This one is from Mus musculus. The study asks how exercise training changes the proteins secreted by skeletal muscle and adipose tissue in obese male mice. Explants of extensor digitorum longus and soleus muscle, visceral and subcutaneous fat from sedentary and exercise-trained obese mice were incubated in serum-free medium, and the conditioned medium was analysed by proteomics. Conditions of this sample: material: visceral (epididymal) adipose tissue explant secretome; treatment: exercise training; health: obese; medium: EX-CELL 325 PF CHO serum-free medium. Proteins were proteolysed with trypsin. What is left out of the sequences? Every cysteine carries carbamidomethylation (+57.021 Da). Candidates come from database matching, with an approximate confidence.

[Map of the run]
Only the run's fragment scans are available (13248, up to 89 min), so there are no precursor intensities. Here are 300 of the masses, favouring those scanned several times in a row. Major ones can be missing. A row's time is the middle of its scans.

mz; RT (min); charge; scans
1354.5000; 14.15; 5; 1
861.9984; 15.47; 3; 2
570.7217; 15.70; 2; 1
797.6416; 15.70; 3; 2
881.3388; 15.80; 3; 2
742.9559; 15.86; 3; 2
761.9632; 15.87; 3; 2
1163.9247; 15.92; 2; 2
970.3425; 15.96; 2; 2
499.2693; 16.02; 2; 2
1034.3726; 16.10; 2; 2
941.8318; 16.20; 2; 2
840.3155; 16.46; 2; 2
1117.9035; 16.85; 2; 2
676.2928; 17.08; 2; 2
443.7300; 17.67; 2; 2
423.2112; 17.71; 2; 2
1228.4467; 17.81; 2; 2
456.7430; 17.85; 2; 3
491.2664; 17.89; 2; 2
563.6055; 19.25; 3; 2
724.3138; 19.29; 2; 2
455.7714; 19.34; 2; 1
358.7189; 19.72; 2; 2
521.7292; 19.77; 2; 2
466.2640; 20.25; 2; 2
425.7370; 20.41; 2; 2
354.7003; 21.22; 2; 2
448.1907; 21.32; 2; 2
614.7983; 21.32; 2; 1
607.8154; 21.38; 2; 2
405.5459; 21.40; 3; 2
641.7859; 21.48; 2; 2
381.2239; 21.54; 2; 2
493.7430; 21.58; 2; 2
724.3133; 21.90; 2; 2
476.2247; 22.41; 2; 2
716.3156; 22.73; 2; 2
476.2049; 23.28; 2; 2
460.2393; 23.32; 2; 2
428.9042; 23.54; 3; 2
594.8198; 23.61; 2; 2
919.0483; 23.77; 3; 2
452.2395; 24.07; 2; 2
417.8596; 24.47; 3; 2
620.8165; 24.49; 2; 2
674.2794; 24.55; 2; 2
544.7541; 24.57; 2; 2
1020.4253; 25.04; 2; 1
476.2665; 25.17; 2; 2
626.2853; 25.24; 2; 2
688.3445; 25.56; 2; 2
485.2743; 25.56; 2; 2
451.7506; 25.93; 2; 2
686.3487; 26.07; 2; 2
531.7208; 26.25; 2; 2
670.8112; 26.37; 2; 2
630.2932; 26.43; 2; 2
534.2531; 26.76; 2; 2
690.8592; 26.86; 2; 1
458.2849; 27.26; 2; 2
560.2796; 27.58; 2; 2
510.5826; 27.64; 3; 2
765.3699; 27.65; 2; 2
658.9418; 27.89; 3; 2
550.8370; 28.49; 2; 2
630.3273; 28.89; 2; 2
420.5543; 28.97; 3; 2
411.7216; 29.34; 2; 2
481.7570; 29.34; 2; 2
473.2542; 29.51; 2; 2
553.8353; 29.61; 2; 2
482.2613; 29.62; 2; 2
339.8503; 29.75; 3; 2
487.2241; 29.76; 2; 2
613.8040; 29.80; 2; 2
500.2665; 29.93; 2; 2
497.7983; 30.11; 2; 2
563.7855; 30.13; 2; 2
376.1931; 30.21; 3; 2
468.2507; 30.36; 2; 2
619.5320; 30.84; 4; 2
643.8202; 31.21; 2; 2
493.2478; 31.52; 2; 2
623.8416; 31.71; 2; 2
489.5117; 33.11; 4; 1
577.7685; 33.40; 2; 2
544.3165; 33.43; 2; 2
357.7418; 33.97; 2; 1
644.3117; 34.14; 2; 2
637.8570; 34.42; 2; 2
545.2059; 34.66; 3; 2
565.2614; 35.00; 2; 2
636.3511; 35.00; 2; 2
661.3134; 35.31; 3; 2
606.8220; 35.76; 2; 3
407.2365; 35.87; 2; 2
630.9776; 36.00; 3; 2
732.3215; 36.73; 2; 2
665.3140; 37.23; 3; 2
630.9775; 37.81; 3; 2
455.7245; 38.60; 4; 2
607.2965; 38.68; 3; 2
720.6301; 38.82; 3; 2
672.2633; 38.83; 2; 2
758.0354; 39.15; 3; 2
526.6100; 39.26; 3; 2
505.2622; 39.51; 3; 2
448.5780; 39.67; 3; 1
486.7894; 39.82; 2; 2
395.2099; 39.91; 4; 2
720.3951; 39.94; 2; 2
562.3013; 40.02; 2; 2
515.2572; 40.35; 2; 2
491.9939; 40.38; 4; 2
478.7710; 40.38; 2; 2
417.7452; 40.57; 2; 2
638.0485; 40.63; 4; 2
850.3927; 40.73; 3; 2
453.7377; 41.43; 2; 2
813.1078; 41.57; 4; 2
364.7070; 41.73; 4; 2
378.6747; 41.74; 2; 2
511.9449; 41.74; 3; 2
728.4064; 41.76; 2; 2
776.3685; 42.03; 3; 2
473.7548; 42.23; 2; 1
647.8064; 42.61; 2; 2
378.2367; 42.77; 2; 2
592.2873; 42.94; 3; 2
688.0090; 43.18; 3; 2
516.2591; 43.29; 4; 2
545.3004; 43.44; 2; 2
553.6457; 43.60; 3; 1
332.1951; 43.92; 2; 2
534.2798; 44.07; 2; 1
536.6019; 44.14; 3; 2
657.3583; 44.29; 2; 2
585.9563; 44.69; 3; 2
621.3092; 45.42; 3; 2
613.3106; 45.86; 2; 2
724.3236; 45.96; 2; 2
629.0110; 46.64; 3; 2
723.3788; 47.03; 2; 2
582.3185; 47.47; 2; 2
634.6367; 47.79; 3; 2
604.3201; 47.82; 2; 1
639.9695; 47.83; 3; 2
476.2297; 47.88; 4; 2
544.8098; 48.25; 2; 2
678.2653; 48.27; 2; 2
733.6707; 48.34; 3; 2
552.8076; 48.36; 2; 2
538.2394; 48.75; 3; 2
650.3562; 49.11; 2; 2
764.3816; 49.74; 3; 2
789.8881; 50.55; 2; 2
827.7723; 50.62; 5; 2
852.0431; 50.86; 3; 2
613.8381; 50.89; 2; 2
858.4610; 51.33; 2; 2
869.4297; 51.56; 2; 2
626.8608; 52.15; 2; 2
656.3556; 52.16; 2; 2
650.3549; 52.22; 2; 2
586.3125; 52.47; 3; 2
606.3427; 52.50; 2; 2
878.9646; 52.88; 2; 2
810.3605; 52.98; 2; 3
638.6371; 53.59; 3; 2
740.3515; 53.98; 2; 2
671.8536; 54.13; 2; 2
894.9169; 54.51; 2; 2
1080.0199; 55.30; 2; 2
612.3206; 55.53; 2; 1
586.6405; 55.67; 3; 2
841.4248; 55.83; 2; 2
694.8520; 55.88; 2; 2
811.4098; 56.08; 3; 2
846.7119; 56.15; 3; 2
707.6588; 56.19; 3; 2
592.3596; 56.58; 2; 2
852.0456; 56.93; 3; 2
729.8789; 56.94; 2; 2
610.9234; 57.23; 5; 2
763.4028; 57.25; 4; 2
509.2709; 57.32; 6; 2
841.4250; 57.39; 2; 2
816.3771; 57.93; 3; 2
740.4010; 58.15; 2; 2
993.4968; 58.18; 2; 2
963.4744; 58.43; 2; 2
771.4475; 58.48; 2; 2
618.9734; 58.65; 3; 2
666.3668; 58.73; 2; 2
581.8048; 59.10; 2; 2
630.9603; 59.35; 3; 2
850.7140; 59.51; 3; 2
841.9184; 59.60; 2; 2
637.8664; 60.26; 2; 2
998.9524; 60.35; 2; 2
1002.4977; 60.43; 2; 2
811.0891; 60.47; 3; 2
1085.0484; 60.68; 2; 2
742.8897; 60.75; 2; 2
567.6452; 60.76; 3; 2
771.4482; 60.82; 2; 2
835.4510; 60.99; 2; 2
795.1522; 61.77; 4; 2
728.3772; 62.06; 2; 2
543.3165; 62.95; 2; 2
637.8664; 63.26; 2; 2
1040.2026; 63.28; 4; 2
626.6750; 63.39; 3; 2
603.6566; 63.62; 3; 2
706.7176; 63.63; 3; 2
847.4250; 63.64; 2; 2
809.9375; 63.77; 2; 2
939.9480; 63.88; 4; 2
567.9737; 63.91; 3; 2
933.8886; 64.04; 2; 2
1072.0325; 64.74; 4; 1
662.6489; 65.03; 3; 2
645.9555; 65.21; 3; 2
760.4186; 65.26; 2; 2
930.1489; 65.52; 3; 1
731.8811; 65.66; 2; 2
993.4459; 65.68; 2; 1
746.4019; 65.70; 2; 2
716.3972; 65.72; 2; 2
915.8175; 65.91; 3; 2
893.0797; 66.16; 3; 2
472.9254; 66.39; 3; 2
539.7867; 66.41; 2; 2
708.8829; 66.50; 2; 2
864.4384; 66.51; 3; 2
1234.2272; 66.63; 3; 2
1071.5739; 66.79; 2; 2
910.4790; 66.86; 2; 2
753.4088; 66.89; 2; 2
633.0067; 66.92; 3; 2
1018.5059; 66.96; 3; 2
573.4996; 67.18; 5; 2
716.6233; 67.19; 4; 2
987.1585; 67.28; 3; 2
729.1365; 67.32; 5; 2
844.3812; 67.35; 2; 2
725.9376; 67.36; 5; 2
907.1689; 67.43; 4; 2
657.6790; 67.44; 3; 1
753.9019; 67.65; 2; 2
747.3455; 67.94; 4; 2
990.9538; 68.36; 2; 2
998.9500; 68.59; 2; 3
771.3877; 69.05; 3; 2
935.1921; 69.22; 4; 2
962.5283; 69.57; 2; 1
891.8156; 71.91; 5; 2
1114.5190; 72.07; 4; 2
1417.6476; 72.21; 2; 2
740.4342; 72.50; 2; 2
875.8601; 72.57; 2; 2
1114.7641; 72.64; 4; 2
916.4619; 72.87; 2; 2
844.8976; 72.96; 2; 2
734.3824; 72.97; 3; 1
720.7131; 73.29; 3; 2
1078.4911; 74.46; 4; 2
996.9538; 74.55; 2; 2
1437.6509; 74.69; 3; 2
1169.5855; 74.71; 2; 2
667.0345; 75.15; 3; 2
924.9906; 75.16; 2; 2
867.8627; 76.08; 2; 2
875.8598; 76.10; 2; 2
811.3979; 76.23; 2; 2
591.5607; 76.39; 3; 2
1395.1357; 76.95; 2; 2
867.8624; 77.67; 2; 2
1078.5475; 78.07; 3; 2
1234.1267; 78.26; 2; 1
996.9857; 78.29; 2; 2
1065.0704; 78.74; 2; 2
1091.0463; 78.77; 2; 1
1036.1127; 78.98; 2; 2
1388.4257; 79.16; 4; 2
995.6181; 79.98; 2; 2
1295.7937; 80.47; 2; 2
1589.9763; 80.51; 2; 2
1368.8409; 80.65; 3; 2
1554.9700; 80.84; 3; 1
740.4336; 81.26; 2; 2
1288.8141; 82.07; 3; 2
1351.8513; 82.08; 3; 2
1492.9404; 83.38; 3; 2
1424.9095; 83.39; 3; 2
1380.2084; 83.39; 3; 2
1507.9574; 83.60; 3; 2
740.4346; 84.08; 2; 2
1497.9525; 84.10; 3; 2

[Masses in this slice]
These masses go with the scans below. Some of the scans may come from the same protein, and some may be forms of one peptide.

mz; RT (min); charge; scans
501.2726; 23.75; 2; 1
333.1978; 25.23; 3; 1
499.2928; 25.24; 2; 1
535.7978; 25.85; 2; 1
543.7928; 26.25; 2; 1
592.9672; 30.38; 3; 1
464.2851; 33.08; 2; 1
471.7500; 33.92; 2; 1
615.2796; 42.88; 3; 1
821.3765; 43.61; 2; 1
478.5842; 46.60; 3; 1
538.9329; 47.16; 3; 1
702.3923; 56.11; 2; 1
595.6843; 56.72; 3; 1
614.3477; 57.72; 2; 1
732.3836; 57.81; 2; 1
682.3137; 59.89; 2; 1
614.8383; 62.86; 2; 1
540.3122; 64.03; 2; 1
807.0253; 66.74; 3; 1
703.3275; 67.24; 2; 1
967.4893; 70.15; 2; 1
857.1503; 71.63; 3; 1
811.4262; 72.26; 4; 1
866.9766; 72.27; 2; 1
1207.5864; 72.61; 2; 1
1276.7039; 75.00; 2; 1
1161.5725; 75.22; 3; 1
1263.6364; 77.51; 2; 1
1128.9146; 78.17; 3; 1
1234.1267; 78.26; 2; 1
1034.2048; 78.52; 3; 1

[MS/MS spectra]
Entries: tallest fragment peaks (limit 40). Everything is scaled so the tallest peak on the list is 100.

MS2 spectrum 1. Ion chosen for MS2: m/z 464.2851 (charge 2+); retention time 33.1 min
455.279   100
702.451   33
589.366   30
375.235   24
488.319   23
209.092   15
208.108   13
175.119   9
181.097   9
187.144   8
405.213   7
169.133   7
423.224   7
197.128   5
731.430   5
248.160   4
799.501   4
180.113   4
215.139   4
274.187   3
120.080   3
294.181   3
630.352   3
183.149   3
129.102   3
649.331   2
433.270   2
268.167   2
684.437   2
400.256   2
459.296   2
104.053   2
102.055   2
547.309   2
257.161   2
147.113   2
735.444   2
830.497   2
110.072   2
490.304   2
Interpretation: QPLTITVR
Estimated confidence: 0.99
From: Complement C3 (C3, P01027)
Peaks accounted for: 175.12 = y1, 274.19 = y2, 375.24 = y3, 488.32 = y4, 589.37 = y5, 702.45 = y6, 799.50 = y7, 400.26 = y7++, 257.16 = y2-NH3, 684.44 = y6-H2O, 208.11 = b2-H2O, 209.09 = b2-NH3, 423.22 = b4-NH3, 735.44 = b7-H2O, 455.28 = precursor-H2O++, 187.14 = int. LT-CO, 197.13 = int. LT-H2O, 215.14 = int. LT

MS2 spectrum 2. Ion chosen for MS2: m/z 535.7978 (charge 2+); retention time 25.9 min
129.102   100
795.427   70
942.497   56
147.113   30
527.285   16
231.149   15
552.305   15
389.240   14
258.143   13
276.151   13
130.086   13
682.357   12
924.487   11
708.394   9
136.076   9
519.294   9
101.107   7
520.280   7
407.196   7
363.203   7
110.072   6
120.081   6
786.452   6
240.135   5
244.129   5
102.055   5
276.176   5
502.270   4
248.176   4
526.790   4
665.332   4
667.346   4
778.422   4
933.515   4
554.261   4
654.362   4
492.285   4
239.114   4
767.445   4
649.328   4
Interpretation: KFSGVYLEK
Estimated confidence: 0.99
From: Indolethylamine N-methyltransferase (Inmt, P40936)
Peaks accounted for: 147.11 = y1, 389.24 = y3, 552.31 = y4, 708.39 = y6, 942.50 = y8, 363.20 = b3, 519.29 = b5, 682.36 = b6, 924.49 = b8, 129.10 = y1-H2O, 130.09 = y1-NH3, 258.14 = y2-H2O, 502.27 = b5-NH3, 665.33 = b6-NH3, 778.42 = b7-NH3, 101.11 = a1, 248.18 = a2, 654.36 = a6, 526.79 = precursor-H2O++, 527.29 = precursor-NH3++, 244.13 = int. SGV, 407.20 = int. SGVY, 102.06 = immonium E, 120.08 = immonium F, 136.08 = immonium Y

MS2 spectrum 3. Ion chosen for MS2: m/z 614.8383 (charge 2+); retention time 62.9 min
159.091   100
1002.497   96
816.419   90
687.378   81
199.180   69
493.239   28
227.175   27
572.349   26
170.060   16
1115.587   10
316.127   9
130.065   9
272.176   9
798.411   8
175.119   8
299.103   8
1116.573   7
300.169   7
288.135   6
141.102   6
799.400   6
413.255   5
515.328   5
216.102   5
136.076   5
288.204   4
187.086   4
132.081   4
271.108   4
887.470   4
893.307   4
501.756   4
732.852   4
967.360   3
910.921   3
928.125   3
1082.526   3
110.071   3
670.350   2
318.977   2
Interpretation: LLWEN(deam)GNLLR
Estimated confidence: 0.99
From: Complement C3 (C3, P01027)
Peaks accounted for: 175.12 = y1, 288.20 = y2, 515.33 = y4, 572.35 = y5, 687.38 = y6, 816.42 = y7, 1002.50 = y8, 501.76 = y8++, 1115.59 = y9, 227.18 = b2, 413.26 = b3, 670.35 = y6-NH3, 798.41 = y7-H2O, 799.40 = y7-NH3, 493.24 = y8-NH3++, 199.18 = a2, 272.18 = int. LW-CO, 288.14 = int. WE-CO, 300.17 = int. LW, 316.13 = int. WE, 159.09 = immonium W

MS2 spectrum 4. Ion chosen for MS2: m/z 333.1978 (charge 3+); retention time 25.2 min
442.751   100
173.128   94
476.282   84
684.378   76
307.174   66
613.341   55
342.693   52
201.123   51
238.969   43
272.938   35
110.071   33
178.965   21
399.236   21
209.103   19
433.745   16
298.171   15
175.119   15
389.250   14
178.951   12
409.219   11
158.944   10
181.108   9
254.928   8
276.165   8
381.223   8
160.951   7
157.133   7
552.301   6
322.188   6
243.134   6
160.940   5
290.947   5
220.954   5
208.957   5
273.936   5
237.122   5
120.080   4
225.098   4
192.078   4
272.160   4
Interpretation: ISLAHSLTR
Estimated confidence: 0.99
From: Complement C3 (C3, P01027)
Peaks accounted for: 175.12 = y1, 276.17 = y2, 389.25 = y3, 476.28 = y4, 613.34 = y5, 307.17 = y5++, 684.38 = y6, 342.69 = y6++, 399.24 = y7++, 442.75 = y8++, 201.12 = b2, 298.17 = y5-H2O++, 433.75 = y8-H2O++, 173.13 = a2, 181.11 = int. AH-CO, 209.10 = int. AH, 225.10 = int. HS, 272.16 = int. SLA, 322.19 = int. LAH, 409.22 = int. SLAH, 110.07 = immonium H

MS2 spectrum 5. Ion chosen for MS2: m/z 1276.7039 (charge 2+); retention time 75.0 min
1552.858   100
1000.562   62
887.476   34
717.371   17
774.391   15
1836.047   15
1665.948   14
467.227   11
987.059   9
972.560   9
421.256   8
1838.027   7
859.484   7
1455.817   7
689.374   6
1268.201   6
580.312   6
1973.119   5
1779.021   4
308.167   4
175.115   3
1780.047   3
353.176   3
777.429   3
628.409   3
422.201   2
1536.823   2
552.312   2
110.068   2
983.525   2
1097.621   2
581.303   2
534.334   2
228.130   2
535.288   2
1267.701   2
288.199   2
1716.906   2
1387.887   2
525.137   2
Interpretation: (pyro)-QQLNIHGLLPPCIISQELQVLR
Estimated confidence: 0.99
From: NADP-dependent malic enzyme (Me1, P06801)
Peaks accounted for: 288.20 = y2, 628.41 = y5, 972.56 = y8, 1455.82 = y12, 1552.86 = y13, 1665.95 = y14, 1779.02 = y15, 1836.05 = y16, 1973.12 = y17, 987.06 = y17++, 353.18 = b3, 467.23 = b4, 580.31 = b5, 717.37 = b6, 774.39 = b7, 887.48 = b8, 1000.56 = b9, 1097.62 = b10, 983.53 = b9-NH3, 689.37 = a6, 859.48 = a8, 1267.70 = precursor-H2O++, 1268.20 = precursor-NH3++, 421.26 = int. IHGL

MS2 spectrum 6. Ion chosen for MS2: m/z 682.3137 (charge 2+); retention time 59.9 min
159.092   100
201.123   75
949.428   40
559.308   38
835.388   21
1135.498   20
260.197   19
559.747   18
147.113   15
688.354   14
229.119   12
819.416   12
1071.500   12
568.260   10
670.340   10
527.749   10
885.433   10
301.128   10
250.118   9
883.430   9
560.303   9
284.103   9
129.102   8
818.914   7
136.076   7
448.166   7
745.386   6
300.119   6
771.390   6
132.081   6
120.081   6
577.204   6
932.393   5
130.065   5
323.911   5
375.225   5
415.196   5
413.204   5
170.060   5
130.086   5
Interpretation: DIWNM(ox)EPSDLK
Estimated confidence: 0.99
From: Glycogen phosphorylase, liver form (Pygl, Q9ET01)
Peaks accounted for: 147.11 = y1, 260.20 = y2, 375.23 = y3, 559.31 = y5, 688.35 = y6, 835.39 = y7, 949.43 = y8, 568.26 = y9++, 229.12 = b2, 415.20 = b3, 129.10 = y1-H2O, 130.09 = y1-NH3, 670.34 = y6-H2O, 771.39 = y7-CH4SO, 885.43 = y8-CH4SO, 559.75 = y9-NH3++, 201.12 = a2, 300.12 = int. PSD, 301.13 = int. WN, 413.20 = int. PSDL, 448.17 = int. WNM(ox), 577.20 = int. WNM(ox)E, 159.09 = immonium W

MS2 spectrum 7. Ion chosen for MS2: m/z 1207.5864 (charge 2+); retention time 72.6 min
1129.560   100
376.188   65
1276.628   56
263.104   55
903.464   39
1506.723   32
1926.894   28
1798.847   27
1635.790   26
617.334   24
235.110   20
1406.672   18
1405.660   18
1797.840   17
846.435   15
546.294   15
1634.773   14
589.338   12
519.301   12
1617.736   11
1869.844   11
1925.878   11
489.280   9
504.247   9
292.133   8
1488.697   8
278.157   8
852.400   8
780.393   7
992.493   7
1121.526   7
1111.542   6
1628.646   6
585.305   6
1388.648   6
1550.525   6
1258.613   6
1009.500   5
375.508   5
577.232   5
Interpretation: DFLLGAYQTEFPEGPTEQLMK
Estimated confidence: 0.99
From: Bifunctional epoxide hydrolase 2 (Ephx2, P34914)
Peaks accounted for: 278.16 = y2, 519.30 = y4, 846.44 = y7, 903.46 = y8, 1129.56 = y10, 1276.63 = y11, 1405.66 = y12, 1506.72 = y13, 1634.77 = y14, 1797.84 = y15, 1925.88 = y17, 263.10 = b2, 376.19 = b3, 489.28 = b4, 546.29 = b5, 617.33 = b6, 780.39 = b7, 1009.50 = b9, 1111.54 = y10-H2O, 1258.61 = y11-H2O, 1388.65 = y12-NH3, 1488.70 = y13-H2O, 1617.74 = y14-NH3, 1121.53 = b10-NH3, 235.11 = a2, 589.34 = a6, 292.13 = int. YQ, 1406.67 = y12 iso1, 1635.79 = y14 iso1, 1798.85 = y15 iso1

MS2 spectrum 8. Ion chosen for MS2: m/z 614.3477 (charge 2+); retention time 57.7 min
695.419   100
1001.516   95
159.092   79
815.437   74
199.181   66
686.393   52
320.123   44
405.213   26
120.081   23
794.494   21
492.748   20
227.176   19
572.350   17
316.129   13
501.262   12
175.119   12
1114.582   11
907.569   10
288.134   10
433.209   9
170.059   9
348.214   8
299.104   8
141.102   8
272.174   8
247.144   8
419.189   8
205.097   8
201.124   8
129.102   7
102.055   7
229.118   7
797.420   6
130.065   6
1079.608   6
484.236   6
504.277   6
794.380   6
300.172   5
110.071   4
Against scan 3, the neutral mass is about 0.98 Da lighter. Recurring here: scan 3's b2, y1 and y5. Moved by the same mass, divided by the ion's charge: that scan's y6 to 686.39, y7 to 815.44, y8 to 1001.52, y8++ to 501.26.
Interpretation: LLWENGNLLR
Estimated confidence: 0.99
From: Complement C3 (C3, P01027)
Peaks accounted for: 175.12 = y1, 572.35 = y5, 686.39 = y6, 815.44 = y7, 1001.52 = y8, 501.26 = y8++, 227.18 = b2, 797.42 = y7-H2O, 492.75 = y8-NH3++, 199.18 = a2, 272.17 = int. LW-CO, 288.13 = int. WE-CO, 300.17 = int. LW, 316.13 = int. WE, 102.06 = immonium E, 159.09 = immonium W

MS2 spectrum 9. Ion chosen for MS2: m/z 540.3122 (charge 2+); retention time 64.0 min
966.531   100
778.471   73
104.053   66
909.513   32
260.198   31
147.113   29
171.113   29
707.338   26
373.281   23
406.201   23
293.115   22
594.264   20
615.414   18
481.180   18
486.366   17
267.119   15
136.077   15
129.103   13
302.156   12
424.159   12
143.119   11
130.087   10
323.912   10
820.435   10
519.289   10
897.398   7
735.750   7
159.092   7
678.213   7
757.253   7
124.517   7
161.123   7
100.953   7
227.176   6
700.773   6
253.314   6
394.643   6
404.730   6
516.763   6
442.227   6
Interpretation: LGMYELLLK
Estimated confidence: 0.99
From: Inter alpha-trypsin inhibitor, heavy chain 4 (Itih4, A6X935)
Peaks accounted for: 147.11 = y1, 260.20 = y2, 373.28 = y3, 486.37 = y4, 615.41 = y5, 778.47 = y6, 909.51 = y7, 966.53 = y8, 171.11 = b2, 302.16 = b3, 594.26 = b5, 707.34 = b6, 820.44 = b7, 129.10 = y1-H2O, 130.09 = y1-NH3, 143.12 = a2, 227.18 = int. LL, 293.12 = int. YE, 406.20 = int. YEL, 481.18 = int. GMYE, 104.05 = immonium M, 136.08 = immonium Y

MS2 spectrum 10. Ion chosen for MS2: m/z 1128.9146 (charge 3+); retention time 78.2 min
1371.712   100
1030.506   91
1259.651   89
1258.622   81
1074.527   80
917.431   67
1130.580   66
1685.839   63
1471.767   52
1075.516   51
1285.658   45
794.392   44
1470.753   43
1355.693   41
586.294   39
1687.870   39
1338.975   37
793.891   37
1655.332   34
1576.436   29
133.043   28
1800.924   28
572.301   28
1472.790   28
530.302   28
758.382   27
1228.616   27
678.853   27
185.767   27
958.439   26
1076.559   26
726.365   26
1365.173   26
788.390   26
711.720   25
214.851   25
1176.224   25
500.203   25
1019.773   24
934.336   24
Interpretation: LLHFSTFGGNPLACAIGSAVLEVIEEENLQR
Estimated confidence: 0.90
From: Alanine--glyoxylate aminotransferase 2, mitochondrial (Agxt2, Q3UEG6)
Peaks accounted for: 530.30 = y4, 788.39 = y6, 917.43 = y7, 1030.51 = y8, 1258.62 = y10, 1371.71 = y11, 1470.75 = y12, 1685.84 = y15, 1074.53 = b10, 586.29 = b11++, 1355.69 = b13, 758.38 = b14++, 793.89 = b15++, 133.04 = immonium C(cam), 794.39 = b15++ iso1, 1471.77 = y12 iso1

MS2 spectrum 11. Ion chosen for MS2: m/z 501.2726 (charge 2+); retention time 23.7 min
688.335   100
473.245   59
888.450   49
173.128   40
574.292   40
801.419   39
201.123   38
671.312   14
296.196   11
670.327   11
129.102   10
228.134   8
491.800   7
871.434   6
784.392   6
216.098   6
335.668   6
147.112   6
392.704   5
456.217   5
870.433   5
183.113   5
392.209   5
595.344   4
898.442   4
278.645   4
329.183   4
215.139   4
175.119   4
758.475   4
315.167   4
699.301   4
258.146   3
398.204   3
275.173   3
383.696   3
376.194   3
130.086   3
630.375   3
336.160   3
Interpretation: LSINTPNSR
Estimated confidence: 0.99
From: Complement C3 (C3, P01027)
Peaks accounted for: 175.12 = y1, 376.19 = y3, 473.25 = y4, 574.29 = y5, 688.34 = y6, 801.42 = y7, 888.45 = y8, 201.12 = b2, 456.22 = y4-NH3, 278.65 = y5-H2O++, 670.33 = y6-H2O, 671.31 = y6-NH3, 335.67 = y6-H2O++, 336.16 = y6-NH3++, 784.39 = y7-NH3, 392.21 = y7-H2O++, 392.70 = y7-NH3++, 870.43 = y8-H2O, 183.11 = b2-H2O, 296.20 = b3-H2O, 173.13 = a2, 216.10 = int. NT, 228.13 = int. IN, 315.17 = int. SIN, 329.18 = int. INT

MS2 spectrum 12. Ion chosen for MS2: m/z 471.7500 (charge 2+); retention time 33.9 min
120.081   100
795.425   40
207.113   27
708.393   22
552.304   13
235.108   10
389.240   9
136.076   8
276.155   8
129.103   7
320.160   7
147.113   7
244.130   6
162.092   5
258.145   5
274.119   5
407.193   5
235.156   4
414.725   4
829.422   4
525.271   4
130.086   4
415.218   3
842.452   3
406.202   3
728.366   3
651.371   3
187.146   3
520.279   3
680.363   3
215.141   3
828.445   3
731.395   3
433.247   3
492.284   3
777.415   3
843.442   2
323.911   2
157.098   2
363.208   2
Relative to scan 2, the neutral mass is about 128.10 Da lighter. The peaks in common include scan 2's y1, y3, y4 and y6. Shifted by that mass: scan 2's b3 to 235.11 (b2 here).
Interpretation: FSGVYLEK
Estimated confidence: 0.99
From: Indolethylamine N-methyltransferase (Inmt, P40936)
Peaks accounted for: 147.11 = y1, 276.16 = y2, 389.24 = y3, 552.30 = y4, 651.37 = y5, 708.39 = y6, 795.43 = y7, 235.11 = b2, 129.10 = y1-H2O, 130.09 = y1-NH3, 258.15 = y2-H2O, 777.42 = y7-H2O, 274.12 = b3-H2O, 207.11 = a2, 157.10 = int. GV, 244.13 = int. SGV, 320.16 = int. GVY, 407.19 = int. SGVY, 433.25 = int. GVYL, 120.08 = immonium F, 136.08 = immonium Y

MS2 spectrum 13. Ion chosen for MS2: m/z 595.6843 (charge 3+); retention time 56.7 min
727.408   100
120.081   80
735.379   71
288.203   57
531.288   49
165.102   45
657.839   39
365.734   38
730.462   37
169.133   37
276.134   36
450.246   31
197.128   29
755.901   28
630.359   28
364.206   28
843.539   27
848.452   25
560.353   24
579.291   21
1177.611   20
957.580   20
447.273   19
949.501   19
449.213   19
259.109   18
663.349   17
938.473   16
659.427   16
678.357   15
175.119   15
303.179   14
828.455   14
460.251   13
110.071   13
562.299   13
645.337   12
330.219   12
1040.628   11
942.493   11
Interpretation: no peptide assigned

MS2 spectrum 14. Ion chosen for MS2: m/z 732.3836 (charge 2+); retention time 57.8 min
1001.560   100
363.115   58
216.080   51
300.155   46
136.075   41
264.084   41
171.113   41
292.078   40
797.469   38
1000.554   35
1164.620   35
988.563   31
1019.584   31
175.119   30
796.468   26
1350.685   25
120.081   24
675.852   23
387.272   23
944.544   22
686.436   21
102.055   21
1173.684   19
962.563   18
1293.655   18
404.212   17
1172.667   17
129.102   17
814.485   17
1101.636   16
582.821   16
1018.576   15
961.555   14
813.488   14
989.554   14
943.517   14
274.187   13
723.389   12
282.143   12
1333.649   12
Interpretation: CMALSTAILVGEAK
Estimated confidence: 0.90
From: Methylmalonate-semialdehyde/malonate-semialdehyde dehydrogenase [acylating], mitochondrial (Aldh6a1, Q9EQ20)
Peaks accounted for: 404.21 = y4, 988.56 = y10, 1101.64 = y11, 1172.67 = y12, 292.08 = b2, 363.12 = b3, 129.10 = y1-H2O, 264.08 = a2, 723.39 = precursor-H2O++, 102.06 = immonium E

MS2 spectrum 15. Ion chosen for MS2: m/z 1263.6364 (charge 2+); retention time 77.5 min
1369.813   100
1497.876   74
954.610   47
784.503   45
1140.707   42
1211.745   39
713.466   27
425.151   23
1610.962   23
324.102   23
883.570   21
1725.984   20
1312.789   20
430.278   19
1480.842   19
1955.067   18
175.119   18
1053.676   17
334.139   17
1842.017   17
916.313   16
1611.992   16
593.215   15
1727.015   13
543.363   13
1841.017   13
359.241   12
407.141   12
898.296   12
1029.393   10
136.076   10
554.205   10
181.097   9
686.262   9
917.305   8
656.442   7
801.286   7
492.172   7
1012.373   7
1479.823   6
Interpretation: YCTFNDDIQGTASVAVAGLLAALR
Estimated confidence: 0.99
From: NADP-dependent malic enzyme (Me1, P06801)
Peaks accounted for: 175.12 = y1, 359.24 = y3, 430.28 = y4, 543.36 = y5, 656.44 = y6, 713.47 = y7, 784.50 = y8, 883.57 = y9, 954.61 = y10, 1053.68 = y11, 1140.71 = y12, 1211.75 = y13, 1312.79 = y14, 1369.81 = y15, 1497.88 = y16, 1610.96 = y17, 1725.98 = y18, 1841.02 = y19, 1955.07 = y20, 324.10 = b2, 425.15 = b3, 686.26 = b5, 801.29 = b6, 916.31 = b7, 1029.39 = b8, 1480.84 = y16-NH3, 407.14 = b3-H2O, 554.21 = b4-H2O, 898.30 = b7-H2O, 1012.37 = b8-NH3, 492.17 = int. FNDD, 136.08 = immonium Y, 1842.02 = y19 iso1

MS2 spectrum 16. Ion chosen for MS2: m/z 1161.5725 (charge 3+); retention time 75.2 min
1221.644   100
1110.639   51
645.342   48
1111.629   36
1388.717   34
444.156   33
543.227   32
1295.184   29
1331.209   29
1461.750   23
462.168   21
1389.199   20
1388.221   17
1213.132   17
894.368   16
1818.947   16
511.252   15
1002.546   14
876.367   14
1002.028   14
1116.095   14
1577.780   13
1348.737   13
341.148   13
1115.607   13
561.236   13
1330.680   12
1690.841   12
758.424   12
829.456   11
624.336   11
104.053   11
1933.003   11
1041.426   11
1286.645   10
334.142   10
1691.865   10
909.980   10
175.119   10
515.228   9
Interpretation: DGMGTVFDAFPDQVAIQLNDTHPALAIPELMR
Estimated confidence: 0.99
From: Glycogen phosphorylase, liver form (Pygl, Q9ET01)
Peaks accounted for: 175.12 = y1, 645.34 = y5, 758.42 = y6, 829.46 = y7, 1110.64 = y10, 1348.74 = y12, 1818.95 = y16, 909.98 = y16++, 1002.03 = y18++, 1115.61 = y20++, 1221.64 = y22++, 1295.18 = y23++, 1330.68 = y24++, 1388.22 = y25++, 1461.75 = y26++, 462.17 = b5, 561.24 = b6, 894.37 = b9, 1041.43 = b10, 1213.13 = y22-NH3++, 1286.65 = y23-NH3++, 444.16 = b5-H2O, 543.23 = b6-H2O, 876.37 = b9-H2O, 334.14 = int. FDA, 341.15 = int. PDQ, 511.25 = int. PDQVA, 624.34 = int. PDQVAI, 104.05 = immonium M, 1388.72 = y25++ iso1

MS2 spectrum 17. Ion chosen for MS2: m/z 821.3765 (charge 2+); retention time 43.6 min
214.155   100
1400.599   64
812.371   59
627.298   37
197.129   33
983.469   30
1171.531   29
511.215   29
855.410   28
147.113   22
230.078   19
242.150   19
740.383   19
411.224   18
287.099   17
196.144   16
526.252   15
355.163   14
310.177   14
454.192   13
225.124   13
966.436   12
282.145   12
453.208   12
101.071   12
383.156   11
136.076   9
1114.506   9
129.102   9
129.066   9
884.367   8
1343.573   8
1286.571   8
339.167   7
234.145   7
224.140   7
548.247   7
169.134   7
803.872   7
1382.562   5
Interpretation: QIGGDGMQDITDTYK
Estimated confidence: 0.99
From: Coagulation factor XIII A chain (F13a1, Q8BH61)
Peaks accounted for: 147.11 = y1, 310.18 = y2, 411.22 = y3, 526.25 = y4, 627.30 = y5, 740.38 = y6, 855.41 = y7, 983.47 = y8, 1114.51 = y9, 1171.53 = y10, 1343.57 = y12, 1400.60 = y13, 242.15 = b2, 129.10 = y1-H2O, 966.44 = y8-NH3, 224.14 = b2-H2O, 225.12 = b2-NH3, 282.15 = b3-NH3, 339.17 = b4-NH3, 453.21 = b5-H2O, 454.19 = b5-NH3, 511.22 = b6-NH3, 101.07 = a1, 214.16 = a2, 812.37 = precursor-H2O++, 230.08 = int. GGD, 287.10 = int. GGDG, 136.08 = immonium Y

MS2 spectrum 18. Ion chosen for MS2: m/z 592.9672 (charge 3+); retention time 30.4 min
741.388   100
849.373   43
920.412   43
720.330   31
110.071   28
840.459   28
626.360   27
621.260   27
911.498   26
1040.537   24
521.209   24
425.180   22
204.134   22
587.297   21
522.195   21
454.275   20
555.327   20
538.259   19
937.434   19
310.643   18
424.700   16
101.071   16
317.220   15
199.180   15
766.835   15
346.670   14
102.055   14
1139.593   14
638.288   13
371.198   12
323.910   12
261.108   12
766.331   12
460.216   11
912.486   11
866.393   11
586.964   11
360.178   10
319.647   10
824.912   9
Interpretation: QDGTHVVEAVDATHIGK
Estimated confidence: 0.99
From: Coagulation factor XIII A chain (F13a1, Q8BH61)
Peaks accounted for: 204.13 = y2, 317.22 = y3, 454.28 = y4, 555.33 = y5, 626.36 = y6, 741.39 = y7, 371.20 = y7++, 840.46 = y8, 911.50 = y9, 1040.54 = y10, 1139.59 = y11, 824.91 = y16++, 638.29 = b6, 319.65 = b6++, 866.39 = b8, 937.43 = b9, 521.21 = b5-H2O, 522.20 = b5-NH3, 261.11 = b5-H2O++, 621.26 = b6-NH3, 310.64 = b6-H2O++, 720.33 = b7-NH3, 360.18 = b7-H2O++, 849.37 = b8-NH3, 424.70 = b8-H2O++, 920.41 = b9-NH3, 460.22 = b9-H2O++, 101.07 = a1, 586.96 = precursor-H2O+++, 587.30 = precursor-NH3+++, 425.18 = int. DATH, 102.06 = immonium E, 110.07 = immonium H

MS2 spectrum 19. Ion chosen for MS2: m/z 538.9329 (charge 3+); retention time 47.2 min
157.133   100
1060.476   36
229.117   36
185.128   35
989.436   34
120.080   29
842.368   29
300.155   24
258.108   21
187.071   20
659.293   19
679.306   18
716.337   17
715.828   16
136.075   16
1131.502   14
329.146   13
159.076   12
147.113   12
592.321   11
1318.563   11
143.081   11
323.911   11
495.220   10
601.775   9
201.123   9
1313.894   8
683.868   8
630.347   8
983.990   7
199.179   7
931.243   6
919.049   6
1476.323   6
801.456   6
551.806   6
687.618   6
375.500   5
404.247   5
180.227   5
Interpretation: ALLDAAAFYCDKEK
Estimated confidence: 0.99
From: Formimidoyltransferase-cyclodeaminase (Ftcd, Q91XD4)
Peaks accounted for: 147.11 = y1, 404.25 = y3, 679.31 = y5, 842.37 = y6, 989.44 = y7, 495.22 = y7++, 1060.48 = y8, 1131.50 = y9, 601.78 = y10++, 659.29 = y11++, 715.83 = y12++, 185.13 = b2, 157.13 = a2, 143.08 = int. AA, 159.08 = int. DA-CO, 187.07 = int. DA, 201.12 = int. LD-CO, 229.12 = int. LD, 258.11 = int. DAA, 300.16 = int. LDA, 329.15 = int. DAAA, 120.08 = immonium F, 136.08 = immonium Y

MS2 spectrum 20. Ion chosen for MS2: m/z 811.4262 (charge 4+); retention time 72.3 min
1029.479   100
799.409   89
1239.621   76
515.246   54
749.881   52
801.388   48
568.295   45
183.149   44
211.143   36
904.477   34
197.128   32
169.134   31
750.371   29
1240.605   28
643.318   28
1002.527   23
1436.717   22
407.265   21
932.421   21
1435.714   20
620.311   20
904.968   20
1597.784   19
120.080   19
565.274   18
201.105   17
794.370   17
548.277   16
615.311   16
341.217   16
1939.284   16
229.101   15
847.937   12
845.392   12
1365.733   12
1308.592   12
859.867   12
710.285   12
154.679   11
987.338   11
Interpretation: KYAHMVDVGQVGVNVPIPVPLPMFSFTGSR
Estimated confidence: 0.90
From: Methylmalonate-semialdehyde/malonate-semialdehyde dehydrogenase [acylating], mitochondrial (Aldh6a1, Q9EQ20)
Peaks accounted for: 801.39 = y7, 932.42 = y8, 1029.48 = y9, 515.25 = y9++, 1239.62 = y11, 620.31 = y11++, 1435.71 = y13, 845.39 = b7, 565.27 = b10++, 643.32 = b12++, 749.88 = b14++, 1597.78 = b15, 799.41 = b15++, 847.94 = b16++, 904.48 = b17++, 1002.53 = b19++, 169.13 = int. VP-CO, 183.15 = int. PI-CO, 197.13 = int. VP, 201.11 = int. PM-CO, 211.14 = int. PI, 229.10 = int. PM, 407.27 = int. VPIP, 120.08 = immonium F, 1436.72 = y13 iso1

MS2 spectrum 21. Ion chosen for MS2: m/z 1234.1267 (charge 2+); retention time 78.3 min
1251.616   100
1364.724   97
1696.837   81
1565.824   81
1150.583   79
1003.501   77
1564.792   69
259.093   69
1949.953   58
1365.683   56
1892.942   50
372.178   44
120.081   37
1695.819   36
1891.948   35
Interpretation: EEIFGPVMSILTFGTEAEVLER
Estimated confidence: 0.90
From: 4-trimethylaminobutyraldehyde dehydrogenase (Aldh9a1, Q9JLJ2)
Peaks accounted for: 1003.50 = y9, 1150.58 = y10, 1251.62 = y11, 1364.72 = y12, 1564.79 = y14, 1891.95 = y17, 259.09 = b2, 372.18 = b3, 120.08 = immonium F, 1892.94 = y17 iso1

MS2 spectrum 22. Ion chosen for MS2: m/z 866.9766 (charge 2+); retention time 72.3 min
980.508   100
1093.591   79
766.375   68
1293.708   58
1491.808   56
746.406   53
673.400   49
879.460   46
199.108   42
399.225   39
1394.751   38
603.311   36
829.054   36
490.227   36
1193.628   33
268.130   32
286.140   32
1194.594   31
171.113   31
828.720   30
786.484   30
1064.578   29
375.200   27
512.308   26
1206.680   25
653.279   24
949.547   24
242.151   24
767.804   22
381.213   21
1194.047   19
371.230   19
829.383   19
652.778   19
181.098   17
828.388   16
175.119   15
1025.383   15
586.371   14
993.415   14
Interpretation: AGLPTSLLTLYLDNNK
Estimated confidence: 0.99
From: Lumican (Lum, P51885)
Peaks accounted for: 375.20 = y3, 490.23 = y4, 603.31 = y5, 766.38 = y6, 879.46 = y7, 980.51 = y8, 1093.59 = y9, 1206.68 = y10, 1293.71 = y11, 1394.75 = y12, 1491.81 = y13, 746.41 = y13++, 242.15 = b3, 171.11 = int. GL, 181.10 = int. PT-H2O, 199.11 = int. PT, 268.13 = int. PTS-H2O, 286.14 = int. PTS, 399.23 = int. LPTS, 512.31 = int. PTSLL

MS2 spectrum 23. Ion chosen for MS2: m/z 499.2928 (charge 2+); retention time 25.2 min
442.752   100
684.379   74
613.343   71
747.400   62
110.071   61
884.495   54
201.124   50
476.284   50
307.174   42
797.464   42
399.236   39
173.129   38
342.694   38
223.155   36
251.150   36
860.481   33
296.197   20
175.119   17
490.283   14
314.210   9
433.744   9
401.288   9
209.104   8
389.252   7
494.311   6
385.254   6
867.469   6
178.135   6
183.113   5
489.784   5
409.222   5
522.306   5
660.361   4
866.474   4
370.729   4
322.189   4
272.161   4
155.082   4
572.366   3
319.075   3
Same neutral mass as scan 4, at another charge and at about the same time. Shared peaks include that scan's y3, y4, y5, y5++, y6, y6++, y7++ and y8++.
Interpretation: ISLAHSLTR
Estimated confidence: 0.99
From: Complement C3 (C3, P01027)
Peaks accounted for: 175.12 = y1, 389.25 = y3, 476.28 = y4, 613.34 = y5, 307.17 = y5++, 684.38 = y6, 342.69 = y6++, 797.46 = y7, 399.24 = y7++, 884.50 = y8, 442.75 = y8++, 201.12 = b2, 314.21 = b3, 522.31 = b5, 867.47 = y8-NH3, 433.74 = y8-H2O++, 183.11 = b2-H2O, 296.20 = b3-H2O, 173.13 = a2, 494.31 = a5, 209.10 = int. AH, 272.16 = int. SLA, 322.19 = int. LAH, 409.22 = int. SLAH, 110.07 = immonium H

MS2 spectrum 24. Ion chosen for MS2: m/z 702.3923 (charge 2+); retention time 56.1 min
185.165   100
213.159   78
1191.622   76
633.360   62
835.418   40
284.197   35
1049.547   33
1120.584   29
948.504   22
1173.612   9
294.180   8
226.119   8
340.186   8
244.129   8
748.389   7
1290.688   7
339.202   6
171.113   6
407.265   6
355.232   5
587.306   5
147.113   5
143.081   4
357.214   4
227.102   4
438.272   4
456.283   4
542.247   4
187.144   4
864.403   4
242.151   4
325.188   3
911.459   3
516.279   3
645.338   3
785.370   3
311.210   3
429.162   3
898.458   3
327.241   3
Interpretation: IVAATLSDPELFK
Estimated confidence: 0.99
From: Aspartate aminotransferase, cytoplasmic (Got1, P05201)
Peaks accounted for: 147.11 = y1, 294.18 = y2, 407.27 = y3, 633.36 = y5, 748.39 = y6, 835.42 = y7, 948.50 = y8, 1049.55 = y9, 1120.58 = y10, 1191.62 = y11, 1290.69 = y12, 213.16 = b2, 284.20 = b3, 355.23 = b4, 456.28 = b5, 516.28 = y9-H2O++, 1173.61 = y11-H2O, 587.31 = y11-H2O++, 438.27 = b5-H2O, 185.17 = a2, 327.24 = a4, 143.08 = int. AA, 171.11 = int. VA, 226.12 = int. AAT-H2O, 227.10 = int. PE, 242.15 = int. VAA, 244.13 = int. AAT, 340.19 = int. PEL, 357.21 = int. AATL, 429.16 = int. SDPE

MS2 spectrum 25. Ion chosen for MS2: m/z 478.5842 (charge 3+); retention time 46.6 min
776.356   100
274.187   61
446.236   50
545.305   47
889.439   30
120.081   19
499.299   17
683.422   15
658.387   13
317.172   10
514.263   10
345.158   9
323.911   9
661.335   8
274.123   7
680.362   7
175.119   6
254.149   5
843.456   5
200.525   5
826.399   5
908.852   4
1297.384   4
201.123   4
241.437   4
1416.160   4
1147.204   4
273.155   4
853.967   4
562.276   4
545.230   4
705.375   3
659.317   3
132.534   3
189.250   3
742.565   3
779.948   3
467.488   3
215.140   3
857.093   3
Interpretation: LRDEFDIVGDVR
Estimated confidence: 0.99
From: Alanine--glyoxylate aminotransferase 2, mitochondrial (Agxt2, Q3UEG6)
Peaks accounted for: 175.12 = y1, 274.19 = y2, 446.24 = y4, 545.31 = y5, 273.16 = y5++, 658.39 = y6, 514.26 = b4, 661.34 = b5, 776.36 = b6, 889.44 = b7, 120.08 = immonium F

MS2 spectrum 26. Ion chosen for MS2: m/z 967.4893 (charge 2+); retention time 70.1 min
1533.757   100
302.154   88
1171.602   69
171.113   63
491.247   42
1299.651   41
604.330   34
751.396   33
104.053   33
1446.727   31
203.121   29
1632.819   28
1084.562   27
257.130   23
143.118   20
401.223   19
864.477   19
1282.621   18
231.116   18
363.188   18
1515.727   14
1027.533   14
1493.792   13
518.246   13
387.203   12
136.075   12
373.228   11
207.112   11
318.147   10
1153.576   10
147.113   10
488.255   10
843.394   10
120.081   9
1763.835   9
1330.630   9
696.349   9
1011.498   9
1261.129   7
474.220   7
Interpretation: AVMVSFQSGYLFIQTDK
Estimated confidence: 0.99
From: Complement C3 (C3, P01027)
Peaks accounted for: 147.11 = y1, 363.19 = y3, 491.25 = y4, 604.33 = y5, 751.40 = y6, 864.48 = y7, 1027.53 = y8, 1084.56 = y9, 1171.60 = y10, 1299.65 = y11, 1446.73 = y12, 1533.76 = y13, 1632.82 = y14, 1763.84 = y15, 171.11 = b2, 302.15 = b3, 401.22 = b4, 488.26 = b5, 1330.63 = b12, 474.22 = y4-NH3, 1153.58 = y10-H2O, 1282.62 = y11-NH3, 1515.73 = y13-H2O, 143.12 = a2, 373.23 = a4, 203.12 = int. VM-CO, 231.12 = int. VM, 318.15 = int. MVS, 104.05 = immonium M, 120.08 = immonium F, 136.08 = immonium Y

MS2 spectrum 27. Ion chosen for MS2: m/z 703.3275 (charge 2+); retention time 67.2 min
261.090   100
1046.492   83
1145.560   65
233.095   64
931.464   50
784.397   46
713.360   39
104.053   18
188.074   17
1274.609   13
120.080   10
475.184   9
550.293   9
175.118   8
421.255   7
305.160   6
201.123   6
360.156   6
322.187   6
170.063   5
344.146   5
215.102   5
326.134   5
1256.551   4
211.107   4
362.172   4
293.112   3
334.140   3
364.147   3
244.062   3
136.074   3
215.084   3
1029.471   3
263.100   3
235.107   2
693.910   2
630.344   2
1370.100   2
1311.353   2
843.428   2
Interpretation: MEVDFAYEVFR
Estimated confidence: 0.99
From: Alanine--glyoxylate aminotransferase 2, mitochondrial (Agxt2, Q3UEG6)
Peaks accounted for: 175.12 = y1, 322.19 = y2, 421.26 = y3, 550.29 = y4, 713.36 = y5, 784.40 = y6, 931.46 = y7, 1046.49 = y8, 1145.56 = y9, 1274.61 = y10, 261.09 = b2, 360.16 = b3, 475.18 = b4, 305.16 = y2-NH3, 1029.47 = y8-NH3, 233.10 = a2, 215.10 = int. VD, 235.11 = int. AY, 263.10 = int. DF, 293.11 = int. YE, 326.13 = int. EVD-H2O, 334.14 = int. DFA, 344.15 = int. EVD, 362.17 = int. VDF, 364.15 = int. AYE, 104.05 = immonium M, 120.08 = immonium F, 136.07 = immonium Y

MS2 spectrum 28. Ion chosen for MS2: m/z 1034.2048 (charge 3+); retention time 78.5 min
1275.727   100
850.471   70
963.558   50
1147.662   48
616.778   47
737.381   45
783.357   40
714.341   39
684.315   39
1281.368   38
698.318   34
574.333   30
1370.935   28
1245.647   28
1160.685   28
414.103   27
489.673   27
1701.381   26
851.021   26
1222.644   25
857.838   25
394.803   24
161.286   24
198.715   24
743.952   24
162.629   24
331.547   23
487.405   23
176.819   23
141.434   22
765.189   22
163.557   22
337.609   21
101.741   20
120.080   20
Interpretation: NKDQEVNFQEYVAFLGALALIYNEALK
Estimated confidence: 0.90
From: Protein S100-A6 (S100a6, P14069)
Peaks accounted for: 737.38 = y6, 850.47 = y7, 963.56 = y8, 1147.66 = y10, 574.33 = y10++, 1275.73 = y12, 714.34 = b6, 616.78 = b10++, 698.32 = b11++, 783.36 = b13++, 120.08 = immonium F

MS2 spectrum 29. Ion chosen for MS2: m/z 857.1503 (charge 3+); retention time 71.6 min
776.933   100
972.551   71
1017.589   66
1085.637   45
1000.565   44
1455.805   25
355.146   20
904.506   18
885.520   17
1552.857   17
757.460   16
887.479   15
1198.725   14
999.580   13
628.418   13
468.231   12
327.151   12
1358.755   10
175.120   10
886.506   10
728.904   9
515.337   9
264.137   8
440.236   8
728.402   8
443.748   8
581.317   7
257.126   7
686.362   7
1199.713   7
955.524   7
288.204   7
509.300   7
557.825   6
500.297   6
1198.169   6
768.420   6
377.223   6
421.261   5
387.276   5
Compared with scan 5, the neutral mass is about 17.04 Da heavier. Recurring here: that scan's y2, y5, y8, y12 and y13. Shifted by that mass: that scan's b8 to 904.51, b9 to 1017.59.
Interpretation: QQLNIHGLLPPCIISQELQVLR
Estimated confidence: 0.99
From: NADP-dependent malic enzyme (Me1, P06801)
Peaks accounted for: 175.12 = y1, 288.20 = y2, 387.28 = y3, 515.34 = y4, 628.42 = y5, 757.46 = y6, 885.52 = y7, 972.55 = y8, 1085.64 = y9, 1198.73 = y10, 1358.76 = y11, 1455.81 = y12, 728.40 = y12++, 1552.86 = y13, 776.93 = y13++, 257.13 = b2, 904.51 = b8, 1017.59 = b9, 509.30 = b9++, 557.83 = b10++, 686.36 = b12++, 1198.17 = b21++, 955.52 = y8-NH3, 768.42 = y13-NH3++, 887.48 = b8-NH3, 443.75 = b8-H2O++, 999.58 = b9-H2O, 1000.57 = b9-NH3, 500.30 = b9-H2O++, 355.15 = int. PPC, 421.26 = int. IHGL, 468.23 = int. LPPC, 581.32 = int. PPCII, 728.90 = y12++ iso1

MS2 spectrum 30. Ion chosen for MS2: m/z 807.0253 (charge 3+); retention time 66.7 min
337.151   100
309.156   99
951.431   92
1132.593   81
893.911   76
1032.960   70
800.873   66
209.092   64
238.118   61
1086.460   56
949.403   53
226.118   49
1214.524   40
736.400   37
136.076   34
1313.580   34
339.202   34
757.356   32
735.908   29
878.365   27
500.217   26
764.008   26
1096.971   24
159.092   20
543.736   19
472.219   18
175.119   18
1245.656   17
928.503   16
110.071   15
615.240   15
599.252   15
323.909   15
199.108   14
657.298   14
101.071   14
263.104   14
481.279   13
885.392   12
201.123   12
Interpretation: EPGAYDWSSIVQHACELEGDR
Estimated confidence: 0.99
From: Indolethylamine N-methyltransferase (Inmt, P40936)
Peaks accounted for: 175.12 = y1, 878.37 = y7, 949.40 = y8, 1086.46 = y9, 543.74 = y9++, 1214.52 = y10, 1313.58 = y11, 657.30 = y11++, 757.36 = y13++, 800.87 = y14++, 893.91 = y15++, 951.43 = y16++, 1032.96 = y17++, 1096.97 = y19++, 764.01 = y20+++, 599.25 = y10-NH3++, 885.39 = y15-NH3++, 209.09 = b2-H2O, 337.15 = b4-H2O, 500.22 = b5-H2O, 615.24 = b6-H2O, 199.11 = a2, 201.12 = int. SI, 226.12 = int. PGA, 101.07 = immonium Q, 110.07 = immonium H, 136.08 = immonium Y, 159.09 = immonium W

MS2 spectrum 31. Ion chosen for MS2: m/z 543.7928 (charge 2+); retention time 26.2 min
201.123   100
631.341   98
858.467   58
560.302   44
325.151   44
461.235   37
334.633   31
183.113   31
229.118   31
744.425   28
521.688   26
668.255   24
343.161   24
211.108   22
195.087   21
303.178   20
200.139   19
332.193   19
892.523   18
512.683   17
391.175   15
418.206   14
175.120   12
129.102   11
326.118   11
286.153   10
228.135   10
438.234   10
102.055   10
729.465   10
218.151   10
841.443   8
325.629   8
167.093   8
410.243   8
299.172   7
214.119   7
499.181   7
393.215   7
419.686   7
Interpretation: EVNLAVENAK
Estimated confidence: 0.99
From: 4-trimethylaminobutyraldehyde dehydrogenase (Aldh9a1, Q9JLJ2)
Peaks accounted for: 218.15 = y2, 332.19 = y3, 461.24 = y4, 560.30 = y5, 631.34 = y6, 744.43 = y7, 858.47 = y8, 229.12 = b2, 343.16 = b3, 129.10 = y1-H2O, 200.14 = y2-H2O, 841.44 = y8-NH3, 211.11 = b2-H2O, 325.15 = b3-H2O, 438.23 = b4-H2O, 102.06 = a1, 201.12 = a2, 214.12 = int. VN, 228.14 = int. NL, 299.17 = int. NLA

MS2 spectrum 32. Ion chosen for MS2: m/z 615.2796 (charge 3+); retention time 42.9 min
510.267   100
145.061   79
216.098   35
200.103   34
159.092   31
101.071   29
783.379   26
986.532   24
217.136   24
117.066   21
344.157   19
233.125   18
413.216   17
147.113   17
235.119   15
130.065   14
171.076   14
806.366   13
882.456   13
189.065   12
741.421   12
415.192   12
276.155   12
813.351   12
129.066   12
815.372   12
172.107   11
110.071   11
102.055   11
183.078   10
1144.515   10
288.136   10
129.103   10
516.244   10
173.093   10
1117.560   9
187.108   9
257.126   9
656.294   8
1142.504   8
Interpretation: SGAQATWTEESWPHEK
Estimated confidence: 0.75
Other contenders: anything else (0.25)
Peaks accounted for: 147.11 = y1, 276.16 = y2, 413.22 = y3, 510.27 = y4, 783.38 = y6, 1142.50 = y9, 145.06 = b2, 216.10 = b3, 344.16 = b4, 415.19 = b5, 516.24 = b6, 129.10 = y1-H2O, 656.29 = y10-NH3++, 806.37 = y13-NH3++, 117.07 = a2, 129.07 = int. GA, 172.11 = int. AQ-CO, 173.09 = int. AT, 200.10 = int. AQ, 235.12 = int. PH, 257.13 = int. GAQ, 288.14 = int. TW, 101.07 = immonium Q, 102.06 = immonium E, 110.07 = immonium H, 159.09 = immonium W

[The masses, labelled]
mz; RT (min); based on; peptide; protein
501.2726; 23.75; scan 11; LSINTPNSR; C3
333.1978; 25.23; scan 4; ISLAHSLTR; C3
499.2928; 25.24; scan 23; ISLAHSLTR; C3
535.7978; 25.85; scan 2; KFSGVYLEK; Inmt
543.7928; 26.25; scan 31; EVNLAVENAK; Aldh9a1
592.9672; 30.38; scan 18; QDGTHVVEAVDATHIGK; F13a1
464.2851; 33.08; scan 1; QPLTITVR; C3
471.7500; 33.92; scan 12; FSGVYLEK; Inmt
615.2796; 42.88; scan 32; SGAQATWTEESWPHEK (uncertain); -
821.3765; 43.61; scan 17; QIGGDGMQDITDTYK; F13a1
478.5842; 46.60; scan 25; LRDEFDIVGDVR; Agxt2
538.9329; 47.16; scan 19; ALLDAAAFYCDKEK; Ftcd
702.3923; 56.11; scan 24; IVAATLSDPELFK; Got1
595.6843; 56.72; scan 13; no label; -
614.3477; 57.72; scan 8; LLWENGNLLR; C3
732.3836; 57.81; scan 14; CMALSTAILVGEAK; Aldh6a1
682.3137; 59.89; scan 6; DIWNM(ox)EPSDLK; Pygl
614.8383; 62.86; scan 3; LLWEN(deam)GNLLR; C3
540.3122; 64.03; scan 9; LGMYELLLK; Itih4
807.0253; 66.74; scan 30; EPGAYDWSSIVQHACELEGDR; Inmt
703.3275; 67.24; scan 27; MEVDFAYEVFR; Agxt2
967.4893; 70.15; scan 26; AVMVSFQSGYLFIQTDK; C3
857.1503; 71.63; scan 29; QQLNIHGLLPPCIISQELQVLR; Me1
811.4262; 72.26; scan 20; KYAHMVDVGQVGVNVPIPVPLPMFSFTGSR; Aldh6a1
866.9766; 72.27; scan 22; AGLPTSLLTLYLDNNK; Lum
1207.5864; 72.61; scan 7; DFLLGAYQTEFPEGPTEQLMK; Ephx2
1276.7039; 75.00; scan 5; (pyro)-QQLNIHGLLPPCIISQELQVLR; Me1
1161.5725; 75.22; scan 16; DGMGTVFDAFPDQVAIQLNDTHPALAIPELMR; Pygl
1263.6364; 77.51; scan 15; YCTFNDDIQGTASVAVAGLLAALR; Me1
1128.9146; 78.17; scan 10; LLHFSTFGGNPLACAIGSAVLEVIEEENLQR; Agxt2
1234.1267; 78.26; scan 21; EEIFGPVMSILTFGTEAEVLER; Aldh9a1
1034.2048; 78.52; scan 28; NKDQEVNFQEYVAFLGALALIYNEALK; S100a6

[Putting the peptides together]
- Scans 1, 3, 4, 8, 11, 23 and 26: 5 peptides of Complement C3 (C3, P01027). These scans cover residues 121-137, 283-291, 409-425 and 1311-1320 of its 1663 residues.
- Scans 2, 12 and 30: 3 peptides of Indolethylamine N-methyltransferase (Inmt, P40936). These scans cover residues 102-122 and 211-219 of its 264 residues.
- Scans 5, 15 and 29: 2 peptides of NADP-dependent malic enzyme (Me1, P06801). These scans cover residues 36-57 and 263-286 of its 572 residues.
- Scans 6 and 16: 2 peptides of Glycogen phosphorylase, liver form (Pygl, Q9ET01). These scans cover residues 321-352 and 824-834 of its 850 residues.
- Scans 10, 25 and 27: 3 peptides of Alanine--glyoxylate aminotransferase 2, mitochondrial (Agxt2, Q3UEG6). These scans cover residues 374-404, 420-431 and 491-501 of its 513 residues.
- Scans 14 and 20: 2 peptides of Methylmalonate-semialdehyde/malonate-semialdehyde dehydrogenase [acylating], mitochondrial (Aldh6a1, Q9EQ20). These scans cover residues 317-330 and 459-488 of its 535 residues.
- Scans 17 and 18: 2 peptides of Coagulation factor XIII A chain (F13a1, Q8BH61). These scans cover residues 447-463 and 469-483 of its 732 residues.
- Scans 21 and 31: 2 peptides of 4-trimethylaminobutyraldehyde dehydrogenase (Aldh9a1, Q9JLJ2). These scans cover residues 50-59 and 390-411 of its 494 residues.